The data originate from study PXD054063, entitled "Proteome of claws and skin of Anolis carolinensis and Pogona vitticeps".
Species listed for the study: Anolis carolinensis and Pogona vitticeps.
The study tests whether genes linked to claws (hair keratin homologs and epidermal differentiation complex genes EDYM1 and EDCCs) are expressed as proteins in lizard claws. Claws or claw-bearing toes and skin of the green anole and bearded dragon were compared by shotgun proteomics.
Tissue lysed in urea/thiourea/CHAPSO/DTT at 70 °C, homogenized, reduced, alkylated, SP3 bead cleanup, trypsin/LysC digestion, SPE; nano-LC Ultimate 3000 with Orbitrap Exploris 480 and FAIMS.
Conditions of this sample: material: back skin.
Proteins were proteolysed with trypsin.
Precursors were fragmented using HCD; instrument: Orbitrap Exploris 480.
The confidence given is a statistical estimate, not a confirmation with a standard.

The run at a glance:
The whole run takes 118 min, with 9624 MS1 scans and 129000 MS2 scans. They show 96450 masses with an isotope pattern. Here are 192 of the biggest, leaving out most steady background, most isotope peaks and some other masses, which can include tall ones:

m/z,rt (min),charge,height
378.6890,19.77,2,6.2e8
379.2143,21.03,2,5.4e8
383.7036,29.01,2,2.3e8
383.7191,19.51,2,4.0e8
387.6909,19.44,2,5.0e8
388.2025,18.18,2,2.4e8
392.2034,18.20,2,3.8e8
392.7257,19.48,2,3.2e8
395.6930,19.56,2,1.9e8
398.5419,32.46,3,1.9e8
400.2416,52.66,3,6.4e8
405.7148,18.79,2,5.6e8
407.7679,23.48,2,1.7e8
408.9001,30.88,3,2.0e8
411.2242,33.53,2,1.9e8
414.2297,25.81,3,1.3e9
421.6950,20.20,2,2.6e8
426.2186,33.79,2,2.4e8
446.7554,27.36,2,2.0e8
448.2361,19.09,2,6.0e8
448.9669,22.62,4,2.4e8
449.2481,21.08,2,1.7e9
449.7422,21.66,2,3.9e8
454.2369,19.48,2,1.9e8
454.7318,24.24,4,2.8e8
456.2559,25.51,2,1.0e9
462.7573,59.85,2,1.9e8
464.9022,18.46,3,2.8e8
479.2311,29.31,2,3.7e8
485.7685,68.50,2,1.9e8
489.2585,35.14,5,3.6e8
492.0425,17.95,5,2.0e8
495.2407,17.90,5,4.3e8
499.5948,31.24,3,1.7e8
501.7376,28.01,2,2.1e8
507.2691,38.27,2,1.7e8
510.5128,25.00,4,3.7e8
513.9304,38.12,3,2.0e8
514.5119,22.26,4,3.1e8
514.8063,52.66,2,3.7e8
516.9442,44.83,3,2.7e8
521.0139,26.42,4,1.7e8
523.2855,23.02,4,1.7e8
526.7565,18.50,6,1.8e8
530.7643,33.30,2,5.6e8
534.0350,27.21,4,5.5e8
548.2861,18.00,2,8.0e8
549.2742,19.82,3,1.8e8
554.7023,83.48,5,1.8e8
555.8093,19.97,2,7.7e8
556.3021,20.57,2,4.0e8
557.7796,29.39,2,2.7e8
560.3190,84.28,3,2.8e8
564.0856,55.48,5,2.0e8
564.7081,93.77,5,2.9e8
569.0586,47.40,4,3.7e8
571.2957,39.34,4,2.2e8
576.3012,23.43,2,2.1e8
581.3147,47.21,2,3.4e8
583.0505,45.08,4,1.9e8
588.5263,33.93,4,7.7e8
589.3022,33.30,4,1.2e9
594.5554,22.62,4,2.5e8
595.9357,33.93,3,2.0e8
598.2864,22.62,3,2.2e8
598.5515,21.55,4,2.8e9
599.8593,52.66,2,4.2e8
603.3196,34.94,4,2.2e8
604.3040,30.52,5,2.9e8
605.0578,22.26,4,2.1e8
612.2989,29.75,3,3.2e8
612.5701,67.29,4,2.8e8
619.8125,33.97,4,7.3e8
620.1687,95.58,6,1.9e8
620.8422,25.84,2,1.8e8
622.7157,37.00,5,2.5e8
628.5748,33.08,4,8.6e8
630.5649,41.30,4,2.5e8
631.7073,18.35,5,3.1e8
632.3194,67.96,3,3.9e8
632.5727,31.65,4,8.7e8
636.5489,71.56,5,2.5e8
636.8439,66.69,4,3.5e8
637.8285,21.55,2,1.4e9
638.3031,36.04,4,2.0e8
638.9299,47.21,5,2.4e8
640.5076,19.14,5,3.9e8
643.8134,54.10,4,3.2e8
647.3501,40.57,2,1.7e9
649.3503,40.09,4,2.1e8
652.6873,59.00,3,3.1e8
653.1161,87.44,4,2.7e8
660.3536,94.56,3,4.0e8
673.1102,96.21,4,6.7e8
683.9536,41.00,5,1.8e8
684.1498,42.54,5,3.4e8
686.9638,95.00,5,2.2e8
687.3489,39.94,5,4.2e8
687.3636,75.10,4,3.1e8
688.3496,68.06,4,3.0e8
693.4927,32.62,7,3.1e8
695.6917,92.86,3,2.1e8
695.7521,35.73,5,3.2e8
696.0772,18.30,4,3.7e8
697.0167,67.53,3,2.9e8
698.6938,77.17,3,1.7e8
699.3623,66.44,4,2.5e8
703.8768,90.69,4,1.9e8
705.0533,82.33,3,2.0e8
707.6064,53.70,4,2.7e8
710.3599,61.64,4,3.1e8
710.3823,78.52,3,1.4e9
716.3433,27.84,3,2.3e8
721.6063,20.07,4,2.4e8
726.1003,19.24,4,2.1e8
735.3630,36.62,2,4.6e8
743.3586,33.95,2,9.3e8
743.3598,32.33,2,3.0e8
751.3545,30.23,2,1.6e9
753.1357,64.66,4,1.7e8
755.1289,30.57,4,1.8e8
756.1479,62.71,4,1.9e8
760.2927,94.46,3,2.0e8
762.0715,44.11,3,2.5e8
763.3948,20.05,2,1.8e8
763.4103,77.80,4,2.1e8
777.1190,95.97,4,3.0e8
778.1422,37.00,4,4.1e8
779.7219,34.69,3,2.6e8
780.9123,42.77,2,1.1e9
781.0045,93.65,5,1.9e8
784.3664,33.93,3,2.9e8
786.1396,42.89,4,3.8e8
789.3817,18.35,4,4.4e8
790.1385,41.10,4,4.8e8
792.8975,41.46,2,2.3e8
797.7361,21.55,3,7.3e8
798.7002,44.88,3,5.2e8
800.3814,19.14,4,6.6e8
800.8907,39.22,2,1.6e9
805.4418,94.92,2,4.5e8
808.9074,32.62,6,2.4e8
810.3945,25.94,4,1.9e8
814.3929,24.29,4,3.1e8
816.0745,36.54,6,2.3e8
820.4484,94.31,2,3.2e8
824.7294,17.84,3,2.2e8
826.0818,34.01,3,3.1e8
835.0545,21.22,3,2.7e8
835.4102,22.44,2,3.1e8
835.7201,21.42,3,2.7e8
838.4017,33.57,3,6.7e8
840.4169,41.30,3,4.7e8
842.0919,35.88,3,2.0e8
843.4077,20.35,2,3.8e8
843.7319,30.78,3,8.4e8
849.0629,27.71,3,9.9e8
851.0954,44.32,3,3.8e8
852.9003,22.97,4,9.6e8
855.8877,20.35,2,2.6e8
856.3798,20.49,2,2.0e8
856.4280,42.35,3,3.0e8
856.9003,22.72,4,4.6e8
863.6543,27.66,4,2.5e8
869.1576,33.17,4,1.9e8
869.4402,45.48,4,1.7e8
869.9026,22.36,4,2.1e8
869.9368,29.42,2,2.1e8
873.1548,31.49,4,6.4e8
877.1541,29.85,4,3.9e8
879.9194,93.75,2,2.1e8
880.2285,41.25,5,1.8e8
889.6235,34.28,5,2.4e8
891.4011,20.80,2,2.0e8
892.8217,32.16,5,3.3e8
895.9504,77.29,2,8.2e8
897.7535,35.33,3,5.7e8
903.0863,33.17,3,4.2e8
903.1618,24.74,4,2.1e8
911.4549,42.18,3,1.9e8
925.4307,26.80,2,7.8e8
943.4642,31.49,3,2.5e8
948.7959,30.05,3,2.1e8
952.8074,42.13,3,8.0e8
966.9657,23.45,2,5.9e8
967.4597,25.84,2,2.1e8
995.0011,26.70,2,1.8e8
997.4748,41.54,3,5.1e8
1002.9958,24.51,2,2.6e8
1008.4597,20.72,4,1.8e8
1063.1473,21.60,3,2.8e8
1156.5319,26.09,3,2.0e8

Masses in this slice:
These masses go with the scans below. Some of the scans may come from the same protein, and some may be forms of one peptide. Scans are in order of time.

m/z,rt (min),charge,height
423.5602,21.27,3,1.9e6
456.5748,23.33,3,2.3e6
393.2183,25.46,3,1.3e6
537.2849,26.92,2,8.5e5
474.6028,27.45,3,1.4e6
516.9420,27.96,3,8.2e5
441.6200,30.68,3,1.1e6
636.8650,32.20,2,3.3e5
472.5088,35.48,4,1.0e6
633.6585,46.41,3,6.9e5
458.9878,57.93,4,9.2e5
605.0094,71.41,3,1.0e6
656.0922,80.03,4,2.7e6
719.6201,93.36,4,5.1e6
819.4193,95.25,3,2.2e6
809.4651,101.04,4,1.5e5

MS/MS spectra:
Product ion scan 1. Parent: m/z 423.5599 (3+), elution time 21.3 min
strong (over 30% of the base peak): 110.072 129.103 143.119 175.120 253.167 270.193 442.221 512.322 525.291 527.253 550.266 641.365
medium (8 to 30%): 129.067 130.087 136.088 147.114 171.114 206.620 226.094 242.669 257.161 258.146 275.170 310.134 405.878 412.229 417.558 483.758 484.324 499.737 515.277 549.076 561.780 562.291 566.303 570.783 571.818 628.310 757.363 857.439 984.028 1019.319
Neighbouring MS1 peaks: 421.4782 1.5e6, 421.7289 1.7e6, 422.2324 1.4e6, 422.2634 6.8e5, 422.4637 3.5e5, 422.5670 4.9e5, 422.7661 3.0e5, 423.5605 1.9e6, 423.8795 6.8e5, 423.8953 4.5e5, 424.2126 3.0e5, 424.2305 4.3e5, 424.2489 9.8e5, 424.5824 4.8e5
Putative IDs: {"LRLEETDHQK": 0.99}
Source protein: Plectin isoform X1 (PLEC, A0A6J0ULI9)
What each peak is: 110.07 immonium H; 129.10 y1-H2O; 130.09 y1-NH3; 147.11 y1; 206.62 y3^2+; 253.17 b2-NH3; 257.16 y2-H2O; 258.15 y2-NH3; 270.19 b2; 275.17 y2; 412.23 y3; 417.56 prec-H2O^3+; 484.32 a4; 512.32 b4; 527.25 y4; 561.78 b9^2+; 628.31 y5; 641.37 b5; 857.44 b7

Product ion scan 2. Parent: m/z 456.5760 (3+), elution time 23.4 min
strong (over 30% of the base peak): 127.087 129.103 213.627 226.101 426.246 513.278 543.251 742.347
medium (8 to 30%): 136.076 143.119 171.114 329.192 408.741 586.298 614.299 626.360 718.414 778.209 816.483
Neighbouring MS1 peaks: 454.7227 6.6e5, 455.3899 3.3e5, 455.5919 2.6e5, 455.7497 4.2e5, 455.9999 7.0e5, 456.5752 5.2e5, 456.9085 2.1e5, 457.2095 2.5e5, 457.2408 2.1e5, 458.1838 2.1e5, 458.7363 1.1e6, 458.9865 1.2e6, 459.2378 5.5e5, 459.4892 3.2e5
Putative IDs: {"ARADEAQLSPGPR": 0.99}
Source protein: Plectin isoform X1 (PLEC, A0A6J0ULI9)
What each peak is: 213.63 y4^2+; 329.19 y3; 426.25 y4; 513.28 y5; 543.25 b5; 626.36 y6; 742.35 b7

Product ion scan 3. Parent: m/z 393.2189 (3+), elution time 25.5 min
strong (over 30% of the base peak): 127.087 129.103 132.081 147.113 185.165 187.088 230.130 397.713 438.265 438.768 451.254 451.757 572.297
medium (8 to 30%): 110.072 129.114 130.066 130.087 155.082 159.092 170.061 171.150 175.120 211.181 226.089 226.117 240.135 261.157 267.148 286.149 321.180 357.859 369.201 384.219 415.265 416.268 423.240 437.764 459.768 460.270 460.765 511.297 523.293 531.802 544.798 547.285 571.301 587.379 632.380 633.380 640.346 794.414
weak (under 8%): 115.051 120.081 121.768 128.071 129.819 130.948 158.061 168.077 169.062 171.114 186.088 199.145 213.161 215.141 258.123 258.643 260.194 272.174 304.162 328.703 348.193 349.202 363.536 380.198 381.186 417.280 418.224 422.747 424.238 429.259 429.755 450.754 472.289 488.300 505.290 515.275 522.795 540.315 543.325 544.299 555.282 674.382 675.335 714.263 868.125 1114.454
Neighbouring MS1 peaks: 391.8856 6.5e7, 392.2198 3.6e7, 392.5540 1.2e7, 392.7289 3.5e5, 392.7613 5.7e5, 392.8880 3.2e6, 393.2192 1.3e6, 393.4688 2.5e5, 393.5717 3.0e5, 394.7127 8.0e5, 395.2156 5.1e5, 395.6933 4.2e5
Putative IDs: {"QGVVGPELHNK": 0.95}
Source protein: Plectin isoform X1 (PLEC, A0A6J0ULI9)
What each peak is: 110.07 immonium H; 129.10 y1-H2O; 130.09 y1-NH3; 147.11 y1; 168.08 b2-H2O; 169.06 b2-NH3; 186.09 b2; 261.16 y2; 267.15 b3-H2O; 369.20 y6^2+; 381.19 y3-NH3; 384.22 b4; 397.71 y7^2+; 423.24 b5-H2O; 511.30 y4; 640.35 y5; 794.41 y7

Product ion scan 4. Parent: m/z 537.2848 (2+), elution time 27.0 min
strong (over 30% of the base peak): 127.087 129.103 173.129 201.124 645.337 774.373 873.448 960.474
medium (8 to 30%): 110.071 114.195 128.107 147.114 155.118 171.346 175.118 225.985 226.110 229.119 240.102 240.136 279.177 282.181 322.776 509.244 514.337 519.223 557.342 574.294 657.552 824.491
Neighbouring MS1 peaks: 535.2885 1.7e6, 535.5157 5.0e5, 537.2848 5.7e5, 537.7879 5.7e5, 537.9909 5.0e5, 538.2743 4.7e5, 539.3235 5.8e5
Putative IDs: {"LSVEAQEAAR": 0.99}
Source protein: Plectin isoform X1 (PLEC, A0A6J0ULI9)
What each peak is: 173.13 a2; 175.12 y1; 201.12 b2; 229.12 int. VE; 282.18 b3-H2O; 574.29 y5; 645.34 y6; 774.37 y7; 873.45 y8; 960.47 y9

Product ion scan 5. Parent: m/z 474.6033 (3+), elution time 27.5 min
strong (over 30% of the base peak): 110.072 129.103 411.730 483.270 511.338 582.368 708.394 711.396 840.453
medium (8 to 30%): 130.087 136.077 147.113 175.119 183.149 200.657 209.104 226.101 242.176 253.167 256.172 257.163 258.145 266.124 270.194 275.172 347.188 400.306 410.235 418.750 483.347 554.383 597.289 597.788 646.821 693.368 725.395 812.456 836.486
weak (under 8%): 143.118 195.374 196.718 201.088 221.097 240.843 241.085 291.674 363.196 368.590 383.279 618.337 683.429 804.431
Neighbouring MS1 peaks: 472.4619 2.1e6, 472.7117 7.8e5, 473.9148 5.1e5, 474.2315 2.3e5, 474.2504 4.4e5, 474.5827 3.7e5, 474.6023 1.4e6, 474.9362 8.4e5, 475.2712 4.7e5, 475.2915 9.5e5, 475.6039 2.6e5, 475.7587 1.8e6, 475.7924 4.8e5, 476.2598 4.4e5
Putative IDs: {"LRLQAEEVAHQK": 0.99}
Source protein: Plectin isoform X1 (PLEC, A0A6J0ULI9)
What each peak is: 110.07 immonium H; 129.10 y1-H2O; 130.09 y1-NH3; 147.11 y1; 201.09 int. AE; 209.10 int. AH; 253.17 b2-NH3; 256.17 b4^2+; 257.16 y2-H2O; 258.15 y2-NH3; 266.12 int. HQ; 270.19 b2; 275.17 y2; 291.67 y5^2+; 347.19 y6-H2O^2+; 383.28 b3; 411.73 b7-H2O^2+; 483.27 y4; 511.34 b4; 554.38 a5; 582.37 b5; 693.37 y6-H2O; 711.40 prec^2+; 840.45 b7

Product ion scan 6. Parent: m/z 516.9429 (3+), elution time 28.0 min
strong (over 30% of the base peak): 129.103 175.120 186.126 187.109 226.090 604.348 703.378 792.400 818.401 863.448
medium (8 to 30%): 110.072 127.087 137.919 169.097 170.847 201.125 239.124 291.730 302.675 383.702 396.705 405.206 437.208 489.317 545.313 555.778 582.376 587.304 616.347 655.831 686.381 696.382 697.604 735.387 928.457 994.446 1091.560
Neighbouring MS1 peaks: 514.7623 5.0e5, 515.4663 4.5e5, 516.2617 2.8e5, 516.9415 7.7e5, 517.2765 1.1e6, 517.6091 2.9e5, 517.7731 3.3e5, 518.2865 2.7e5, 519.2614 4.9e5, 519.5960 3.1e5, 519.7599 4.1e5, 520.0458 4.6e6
Putative IDs: {"KTVEEVAGMDSVKR": 0.99}
Source protein: Plectin isoform X1 (PLEC, A0A6J0ULI9)
What each peak is: 175.12 y1; 302.68 y5^2+; 396.71 y7^2+; 489.32 y4; 587.30 b5; 604.35 y5; 686.38 b6; 735.39 y6; 792.40 y7; 863.45 y8; 928.46 b9-NH3; 1091.56 y10

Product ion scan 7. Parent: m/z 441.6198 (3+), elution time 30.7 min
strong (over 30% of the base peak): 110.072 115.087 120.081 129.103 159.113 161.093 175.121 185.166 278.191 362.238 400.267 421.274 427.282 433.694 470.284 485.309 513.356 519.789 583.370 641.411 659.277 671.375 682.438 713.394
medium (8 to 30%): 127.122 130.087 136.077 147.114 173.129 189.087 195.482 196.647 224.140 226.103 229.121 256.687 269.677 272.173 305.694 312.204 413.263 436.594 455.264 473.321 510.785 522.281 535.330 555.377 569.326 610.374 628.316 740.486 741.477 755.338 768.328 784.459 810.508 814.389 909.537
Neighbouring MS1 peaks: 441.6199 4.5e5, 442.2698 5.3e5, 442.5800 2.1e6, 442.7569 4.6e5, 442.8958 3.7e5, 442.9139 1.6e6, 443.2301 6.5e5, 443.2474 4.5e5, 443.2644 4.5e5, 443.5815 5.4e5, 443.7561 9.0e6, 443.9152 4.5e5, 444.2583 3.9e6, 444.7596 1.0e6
Putative IDs: {"RAK(carb)AIVQLKPR": 0.90}
Source protein: Plectin isoform X1 (PLEC, A0A6J0ULI9)
What each peak is: 175.12 y1; 272.17 y2; 362.24 y6-NH3^2+; 400.27 y3; 427.28 y7^2+; 470.28 b4; 513.36 y4; 555.38 a5; 583.37 b5; 641.41 y5; 682.44 b6; 740.49 y6; 810.51 b7

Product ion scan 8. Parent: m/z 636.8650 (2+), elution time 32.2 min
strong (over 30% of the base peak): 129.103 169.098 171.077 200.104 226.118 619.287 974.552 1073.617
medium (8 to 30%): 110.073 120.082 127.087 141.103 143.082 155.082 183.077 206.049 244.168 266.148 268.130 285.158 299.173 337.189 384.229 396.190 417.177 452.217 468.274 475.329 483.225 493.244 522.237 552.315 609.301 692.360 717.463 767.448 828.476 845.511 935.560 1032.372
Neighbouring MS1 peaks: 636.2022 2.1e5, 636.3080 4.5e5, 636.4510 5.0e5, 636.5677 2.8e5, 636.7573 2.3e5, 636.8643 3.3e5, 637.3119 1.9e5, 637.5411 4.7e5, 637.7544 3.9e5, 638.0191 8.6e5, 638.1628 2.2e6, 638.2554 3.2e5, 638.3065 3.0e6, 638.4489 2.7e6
Putative IDs: {"AQVEQELTKVK": 0.99}
Source protein: Plectin isoform X1 (PLEC, A0A6J0ULI9)
What each peak is: 129.10 y1-H2O; 183.08 b2-NH3; 200.10 b2; 299.17 b3; 475.33 y4; 717.46 y6; 828.48 y7-NH3; 845.51 y7; 974.55 y8; 1073.62 y9

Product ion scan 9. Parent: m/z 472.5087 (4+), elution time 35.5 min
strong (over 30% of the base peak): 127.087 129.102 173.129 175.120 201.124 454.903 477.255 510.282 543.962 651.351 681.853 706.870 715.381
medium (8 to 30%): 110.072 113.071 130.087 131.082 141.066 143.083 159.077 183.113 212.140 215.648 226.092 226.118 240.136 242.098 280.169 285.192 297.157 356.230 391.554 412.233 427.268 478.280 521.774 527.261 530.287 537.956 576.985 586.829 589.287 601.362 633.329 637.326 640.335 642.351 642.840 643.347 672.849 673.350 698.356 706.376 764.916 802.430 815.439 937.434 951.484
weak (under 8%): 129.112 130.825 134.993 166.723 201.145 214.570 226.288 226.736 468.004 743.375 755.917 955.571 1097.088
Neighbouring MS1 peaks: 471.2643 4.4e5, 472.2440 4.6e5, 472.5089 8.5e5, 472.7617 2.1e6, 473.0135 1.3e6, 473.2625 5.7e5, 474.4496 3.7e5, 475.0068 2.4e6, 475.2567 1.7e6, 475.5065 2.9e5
Putative IDs: {"GTVTVQELSQREEVRR": 0.99}
Source protein: Plectin isoform X1 (PLEC, A0A6J0ULI9)
What each peak is: 129.11 immonium R; 131.08 a2; 141.07 b2-H2O; 159.08 b2; 173.13 int. TV-CO; 175.12 y1; 183.11 int. TV-H2O; 201.12 int. TV; 215.65 y3^2+; 240.14 b3-H2O; 280.17 y4^2+; 391.55 y9^3+; 468.00 prec-H2O^4+; 477.26 y11^3+; 510.28 y12^3+; 521.77 y8-NH3^2+; 530.29 y8^2+; 543.96 y13^3+; 576.99 y14^3+; 586.83 y9^2+; 642.35 y10-H2O^2+; 642.84 y10-NH3^2+; 643.35 y10-NH3^2+ isotope; 651.35 y10^2+; 706.38 y11-H2O^2+; 706.87 y11-NH3^2+; 715.38 y11^2+; 755.92 y12-H2O^2+; 764.92 y12^2+; 815.44 y13^2+

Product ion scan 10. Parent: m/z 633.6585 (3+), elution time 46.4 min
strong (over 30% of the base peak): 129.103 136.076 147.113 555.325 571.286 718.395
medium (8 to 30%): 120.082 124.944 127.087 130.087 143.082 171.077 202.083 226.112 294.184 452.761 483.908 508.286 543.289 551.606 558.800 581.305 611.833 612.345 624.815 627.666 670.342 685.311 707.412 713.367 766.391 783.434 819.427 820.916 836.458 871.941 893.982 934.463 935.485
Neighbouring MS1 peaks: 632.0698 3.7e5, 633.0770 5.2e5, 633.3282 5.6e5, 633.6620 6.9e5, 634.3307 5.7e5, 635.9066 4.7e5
Putative IDs: {"GRELVYTDQ(deam)EAKDVFK": 0.65, "GRELVYTDQEAKDVFK isolated at M+1": 0.25}
Source protein: Plectin isoform X1 (PLEC, A0A6J0ULI9)
What each peak is for the first candidate: 120.08 immonium F; 129.10 y1-H2O; 130.09 y1-NH3; 136.08 immonium Y; 147.11 y1; 294.18 y2; 508.29 y4; 555.33 b5; 707.41 y6; 718.40 b6; 819.43 b7; 836.46 y7; 934.46 b8

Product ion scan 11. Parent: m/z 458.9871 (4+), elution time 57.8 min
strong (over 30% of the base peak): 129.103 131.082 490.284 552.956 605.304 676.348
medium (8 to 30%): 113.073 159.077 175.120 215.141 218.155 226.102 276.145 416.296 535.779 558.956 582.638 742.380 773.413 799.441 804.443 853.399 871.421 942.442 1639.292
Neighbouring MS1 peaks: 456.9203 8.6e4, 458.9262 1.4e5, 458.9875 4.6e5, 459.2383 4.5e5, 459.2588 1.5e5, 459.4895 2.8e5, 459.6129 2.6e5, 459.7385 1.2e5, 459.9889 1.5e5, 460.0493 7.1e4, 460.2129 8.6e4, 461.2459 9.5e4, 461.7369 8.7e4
Putative IDs: {"SAEIERDLDKADAMIR": 0.99}
Source protein: Plectin isoform X1 (PLEC, A0A6J0ULI9)
What each peak is: 131.08 a2; 159.08 b2; 175.12 y1; 490.28 y4; 558.96 y14^3+; 582.64 y15^3+; 676.35 y6; 773.41 y13^2+; 804.44 y7

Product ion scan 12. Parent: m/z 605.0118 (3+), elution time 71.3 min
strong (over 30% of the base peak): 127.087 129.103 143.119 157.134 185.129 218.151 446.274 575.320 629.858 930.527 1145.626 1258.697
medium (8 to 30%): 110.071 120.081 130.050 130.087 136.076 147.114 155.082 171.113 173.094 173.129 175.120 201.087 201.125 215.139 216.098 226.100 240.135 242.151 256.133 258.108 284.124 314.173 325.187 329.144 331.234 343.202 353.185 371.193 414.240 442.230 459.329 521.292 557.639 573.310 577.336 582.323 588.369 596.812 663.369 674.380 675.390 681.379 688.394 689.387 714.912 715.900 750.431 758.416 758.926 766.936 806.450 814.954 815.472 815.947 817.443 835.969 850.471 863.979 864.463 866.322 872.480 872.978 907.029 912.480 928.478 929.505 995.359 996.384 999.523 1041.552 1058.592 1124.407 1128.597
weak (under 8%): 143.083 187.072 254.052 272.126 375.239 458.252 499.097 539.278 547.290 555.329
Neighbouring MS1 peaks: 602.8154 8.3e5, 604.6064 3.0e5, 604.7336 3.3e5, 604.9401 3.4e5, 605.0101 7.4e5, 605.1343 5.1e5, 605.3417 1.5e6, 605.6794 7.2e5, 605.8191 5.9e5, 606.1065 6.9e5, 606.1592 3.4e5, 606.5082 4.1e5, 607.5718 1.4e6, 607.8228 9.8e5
Putative IDs: {"LAEAGILSQDNLEKLAK": 0.99}
Source protein: Plectin isoform X1 (PLEC, A0A6J0ULI9)
What each peak is: 129.10 y1-H2O; 130.09 y1-NH3; 147.11 y1; 157.13 a2; 185.13 b2; 201.13 y2-NH3; 218.15 y2; 242.15 int. AGI; 258.11 int. EAG; 272.13 int. AEA; 314.17 b3; 331.23 y3; 371.19 int. EAGI; 414.24 a5; 442.23 b5; 459.33 y4; 521.29 y9-NH3^2+; 573.31 y10^2+; 588.37 y5; 629.86 y11^2+; 714.91 y13^2+; 750.43 y14^2+; 814.95 y15^2+; 850.47 y16^2+; 930.53 y8; 1041.55 y9-NH3; 1058.59 y9; 1128.60 y10-NH3; 1145.63 y10; 1258.70 y11

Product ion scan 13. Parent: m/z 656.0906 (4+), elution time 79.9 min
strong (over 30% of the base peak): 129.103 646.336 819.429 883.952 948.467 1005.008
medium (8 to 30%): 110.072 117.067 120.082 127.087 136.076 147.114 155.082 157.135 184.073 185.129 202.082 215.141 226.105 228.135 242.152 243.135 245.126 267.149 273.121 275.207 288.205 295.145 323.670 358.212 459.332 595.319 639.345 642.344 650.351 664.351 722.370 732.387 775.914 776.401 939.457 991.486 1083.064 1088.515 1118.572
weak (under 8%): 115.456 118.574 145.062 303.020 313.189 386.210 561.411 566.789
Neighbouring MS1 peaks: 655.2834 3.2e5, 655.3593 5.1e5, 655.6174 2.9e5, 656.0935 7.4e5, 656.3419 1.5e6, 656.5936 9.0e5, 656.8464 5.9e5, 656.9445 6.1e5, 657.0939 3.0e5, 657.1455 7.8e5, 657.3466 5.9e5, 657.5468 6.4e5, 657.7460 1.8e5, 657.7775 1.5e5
Putative IDs: {"GSGAIAGVLEESSGQRWSFQDALKK": 0.99}
Source protein: Plectin isoform X1 (PLEC, A0A6J0ULI9)
What each peak is: 117.07 a2; 120.08 immonium F; 129.10 y1-H2O; 145.06 b2; 147.11 y1; 157.14 int. AI-CO; 184.07 b3-H2O; 185.13 int. AI; 202.08 b3; 215.14 int. LE-CO; 228.14 int. AGV; 242.15 int. GAI; 243.14 int. LE; 245.13 a4; 273.12 b4; 275.21 y2; 313.19 int. GAIA; 358.21 a5; 386.21 b5; 459.33 y4; 595.32 b8-H2O; 722.37 y19^3+; 732.39 y12^2+; 775.91 y13^2+; 819.43 y14^2+; 883.95 y15^2+; 939.46 y16-H2O^2+; 948.47 y16^2+; 1005.01 y17^2+; 1083.06 y19^2+; 1118.57 y20^2+

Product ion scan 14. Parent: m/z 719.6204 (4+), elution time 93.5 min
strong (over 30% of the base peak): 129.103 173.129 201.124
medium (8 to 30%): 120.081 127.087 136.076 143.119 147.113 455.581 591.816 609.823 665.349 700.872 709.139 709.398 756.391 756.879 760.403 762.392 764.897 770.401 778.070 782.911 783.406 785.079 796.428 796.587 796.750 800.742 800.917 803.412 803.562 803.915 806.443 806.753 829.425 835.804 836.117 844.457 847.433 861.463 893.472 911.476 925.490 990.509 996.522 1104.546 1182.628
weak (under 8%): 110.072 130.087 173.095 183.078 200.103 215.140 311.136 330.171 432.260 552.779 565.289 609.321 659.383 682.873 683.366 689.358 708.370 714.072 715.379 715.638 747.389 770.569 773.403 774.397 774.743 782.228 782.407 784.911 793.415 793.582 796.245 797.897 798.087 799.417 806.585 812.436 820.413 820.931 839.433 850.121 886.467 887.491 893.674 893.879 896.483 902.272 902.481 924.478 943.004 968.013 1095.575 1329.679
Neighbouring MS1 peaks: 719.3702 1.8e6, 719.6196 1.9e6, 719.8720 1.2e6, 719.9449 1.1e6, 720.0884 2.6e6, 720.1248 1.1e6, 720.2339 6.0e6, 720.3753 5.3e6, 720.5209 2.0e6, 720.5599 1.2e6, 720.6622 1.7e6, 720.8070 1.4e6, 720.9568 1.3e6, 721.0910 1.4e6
Putative IDs: {"VYRQTNVENLEQAFSVAEHNLGVTR isolated at M+1": 0.99}
Source protein: Plectin isoform X1 (PLEC, A0A6J0ULI9)
What each peak is: 110.07 immonium H; 120.08 immonium F; 136.08 immonium Y; 432.26 y4; 552.78 b9^2+; 591.82 y11^2+; 609.32 b10^2+; 609.82 b10^2+ isotope; 659.38 y6; 665.35 y12^2+; 700.87 y13^2+; 756.39 y14-NH3^2+; 762.39 b6; 764.90 y14^2+; 796.43 y7; 820.41 y15-H2O^2+; 829.43 y15^2+; 861.46 b7; 925.49 y8; 990.51 b8; 996.52 y9; 1095.58 y10; 1104.55 b9; 1182.63 y11; 1329.68 y12

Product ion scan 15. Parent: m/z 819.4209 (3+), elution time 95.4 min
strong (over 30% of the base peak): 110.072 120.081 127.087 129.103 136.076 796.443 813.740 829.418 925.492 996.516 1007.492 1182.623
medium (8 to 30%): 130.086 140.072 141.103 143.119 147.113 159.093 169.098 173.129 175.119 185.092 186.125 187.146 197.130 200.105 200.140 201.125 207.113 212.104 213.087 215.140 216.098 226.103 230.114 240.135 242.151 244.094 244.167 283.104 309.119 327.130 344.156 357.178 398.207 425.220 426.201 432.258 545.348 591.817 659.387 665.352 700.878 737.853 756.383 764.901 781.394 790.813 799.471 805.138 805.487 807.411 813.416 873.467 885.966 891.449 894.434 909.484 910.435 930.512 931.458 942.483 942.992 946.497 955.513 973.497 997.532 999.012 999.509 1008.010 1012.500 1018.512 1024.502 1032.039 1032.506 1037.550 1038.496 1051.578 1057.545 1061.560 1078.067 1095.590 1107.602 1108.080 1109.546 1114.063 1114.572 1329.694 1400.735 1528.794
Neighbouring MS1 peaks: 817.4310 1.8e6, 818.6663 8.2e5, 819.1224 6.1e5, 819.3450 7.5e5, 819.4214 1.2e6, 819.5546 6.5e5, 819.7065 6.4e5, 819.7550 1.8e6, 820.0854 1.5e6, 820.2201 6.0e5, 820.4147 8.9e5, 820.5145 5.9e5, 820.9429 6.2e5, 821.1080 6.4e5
Putative IDs: {"QTNVENLEQAFSVAEHNLGVTR": 0.90}
Source protein: Plectin isoform X1 (PLEC, A0A6J0ULI9)
What each peak is: 110.07 immonium H; 120.08 immonium F; 173.13 int. VT-CO; 175.12 y1; 200.11 int. QA; 201.13 int. VT; 212.10 b2-H2O; 213.09 b2-NH3; 216.10 int. TN; 230.11 b2; 244.09 int. EN; 327.13 b3-NH3; 344.16 b3; 357.18 int. ENL; 425.22 b4-H2O; 426.20 b4-NH3; 432.26 y4; 545.35 y5; 591.82 y11^2+; 659.39 y6; 665.35 y12^2+; 700.88 y13^2+; 756.38 y14-NH3^2+; 764.90 y14^2+; 781.39 b7-H2O; 796.44 y7; 813.42 prec-H2O^3+; 813.74 prec-NH3^3+; 829.42 y15^2+; 885.97 y16^2+; 910.44 b8-H2O; 925.49 y8; 942.99 y17^2+; 996.52 y9; 1007.49 y18^2+; 1032.51 b19-H2O^2+; 1038.50 b9-H2O; 1095.59 y10; 1114.06 y20^2+; 1114.57 y20^2+ isotope; 1182.62 y11; 1329.69 y12; 1400.74 y13; 1528.79 y14

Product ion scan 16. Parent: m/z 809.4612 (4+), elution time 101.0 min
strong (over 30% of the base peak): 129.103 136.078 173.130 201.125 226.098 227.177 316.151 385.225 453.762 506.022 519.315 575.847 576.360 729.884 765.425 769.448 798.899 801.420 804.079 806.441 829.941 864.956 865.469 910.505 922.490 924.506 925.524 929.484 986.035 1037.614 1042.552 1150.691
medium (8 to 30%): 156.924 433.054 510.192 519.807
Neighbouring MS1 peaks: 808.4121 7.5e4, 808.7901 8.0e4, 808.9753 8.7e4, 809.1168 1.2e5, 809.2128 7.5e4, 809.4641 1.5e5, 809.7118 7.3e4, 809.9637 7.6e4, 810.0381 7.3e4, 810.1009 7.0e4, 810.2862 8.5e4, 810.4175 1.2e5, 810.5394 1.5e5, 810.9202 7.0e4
Putative IDs: {"RQLLSPGTALILLEAQAASGFIVDPVRNQR isolated at M+1": 0.90}
Source protein: Plectin isoform X1 (PLEC, A0A6J0ULI9)
What each peak is: 173.13 int. LS-CO; 201.13 int. LS; 227.18 int. LL; 385.23 y6^2+; 453.76 b9-H2O^2+; 519.32 b10^2+; 575.85 b11^2+; 729.88 y13^2+; 765.43 y14^2+; 769.45 y6; 864.96 y16^2+; 929.48 y17^2+; 986.04 y18^2+; 1037.61 b10; 1042.55 y19^2+; 1150.69 b11

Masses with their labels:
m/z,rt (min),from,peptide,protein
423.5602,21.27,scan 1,LRLEETDHQK,PLEC
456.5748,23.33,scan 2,ARADEAQLSPGPR,PLEC
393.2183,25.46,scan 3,QGVVGPELHNK,PLEC
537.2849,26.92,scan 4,LSVEAQEAAR,PLEC
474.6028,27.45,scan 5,LRLQAEEVAHQK,PLEC
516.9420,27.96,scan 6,KTVEEVAGMDSVKR,PLEC
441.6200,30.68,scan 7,RAK(carb)AIVQLKPR,PLEC
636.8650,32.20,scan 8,AQVEQELTKVK,PLEC
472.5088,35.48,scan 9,GTVTVQELSQREEVRR,PLEC
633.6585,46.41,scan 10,GRELVYTDQ(deam)EAKDVFK (uncertain),PLEC
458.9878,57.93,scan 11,SAEIERDLDKADAMIR,PLEC
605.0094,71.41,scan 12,LAEAGILSQDNLEKLAK,PLEC
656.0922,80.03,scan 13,GSGAIAGVLEESSGQRWSFQDALKK,PLEC
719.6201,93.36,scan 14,VYRQTNVENLEQAFSVAEHNLGVTR isolated at M+1,PLEC
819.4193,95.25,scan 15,QTNVENLEQAFSVAEHNLGVTR,PLEC
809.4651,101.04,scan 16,RQLLSPGTALILLEAQAASGFIVDPVRNQR isolated at M+1,PLEC

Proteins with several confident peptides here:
- Scans 1, 2, 3, 4, 5, 6, 7, 8, 9, 10, 11, 12, 13, 14, 15 and 16: 16 peptides of Plectin isoform X1 (PLEC, A0A6J0ULI9). These scans cover residues 358-382, 583-598, 720-732, 932-942, 1789-1800, 2327-2347, 2428-2437, 2815-2847, 2875-2904, 2913-2923, 3048-3063, 3162-3175 and 3179-3203 of its 4731 residues.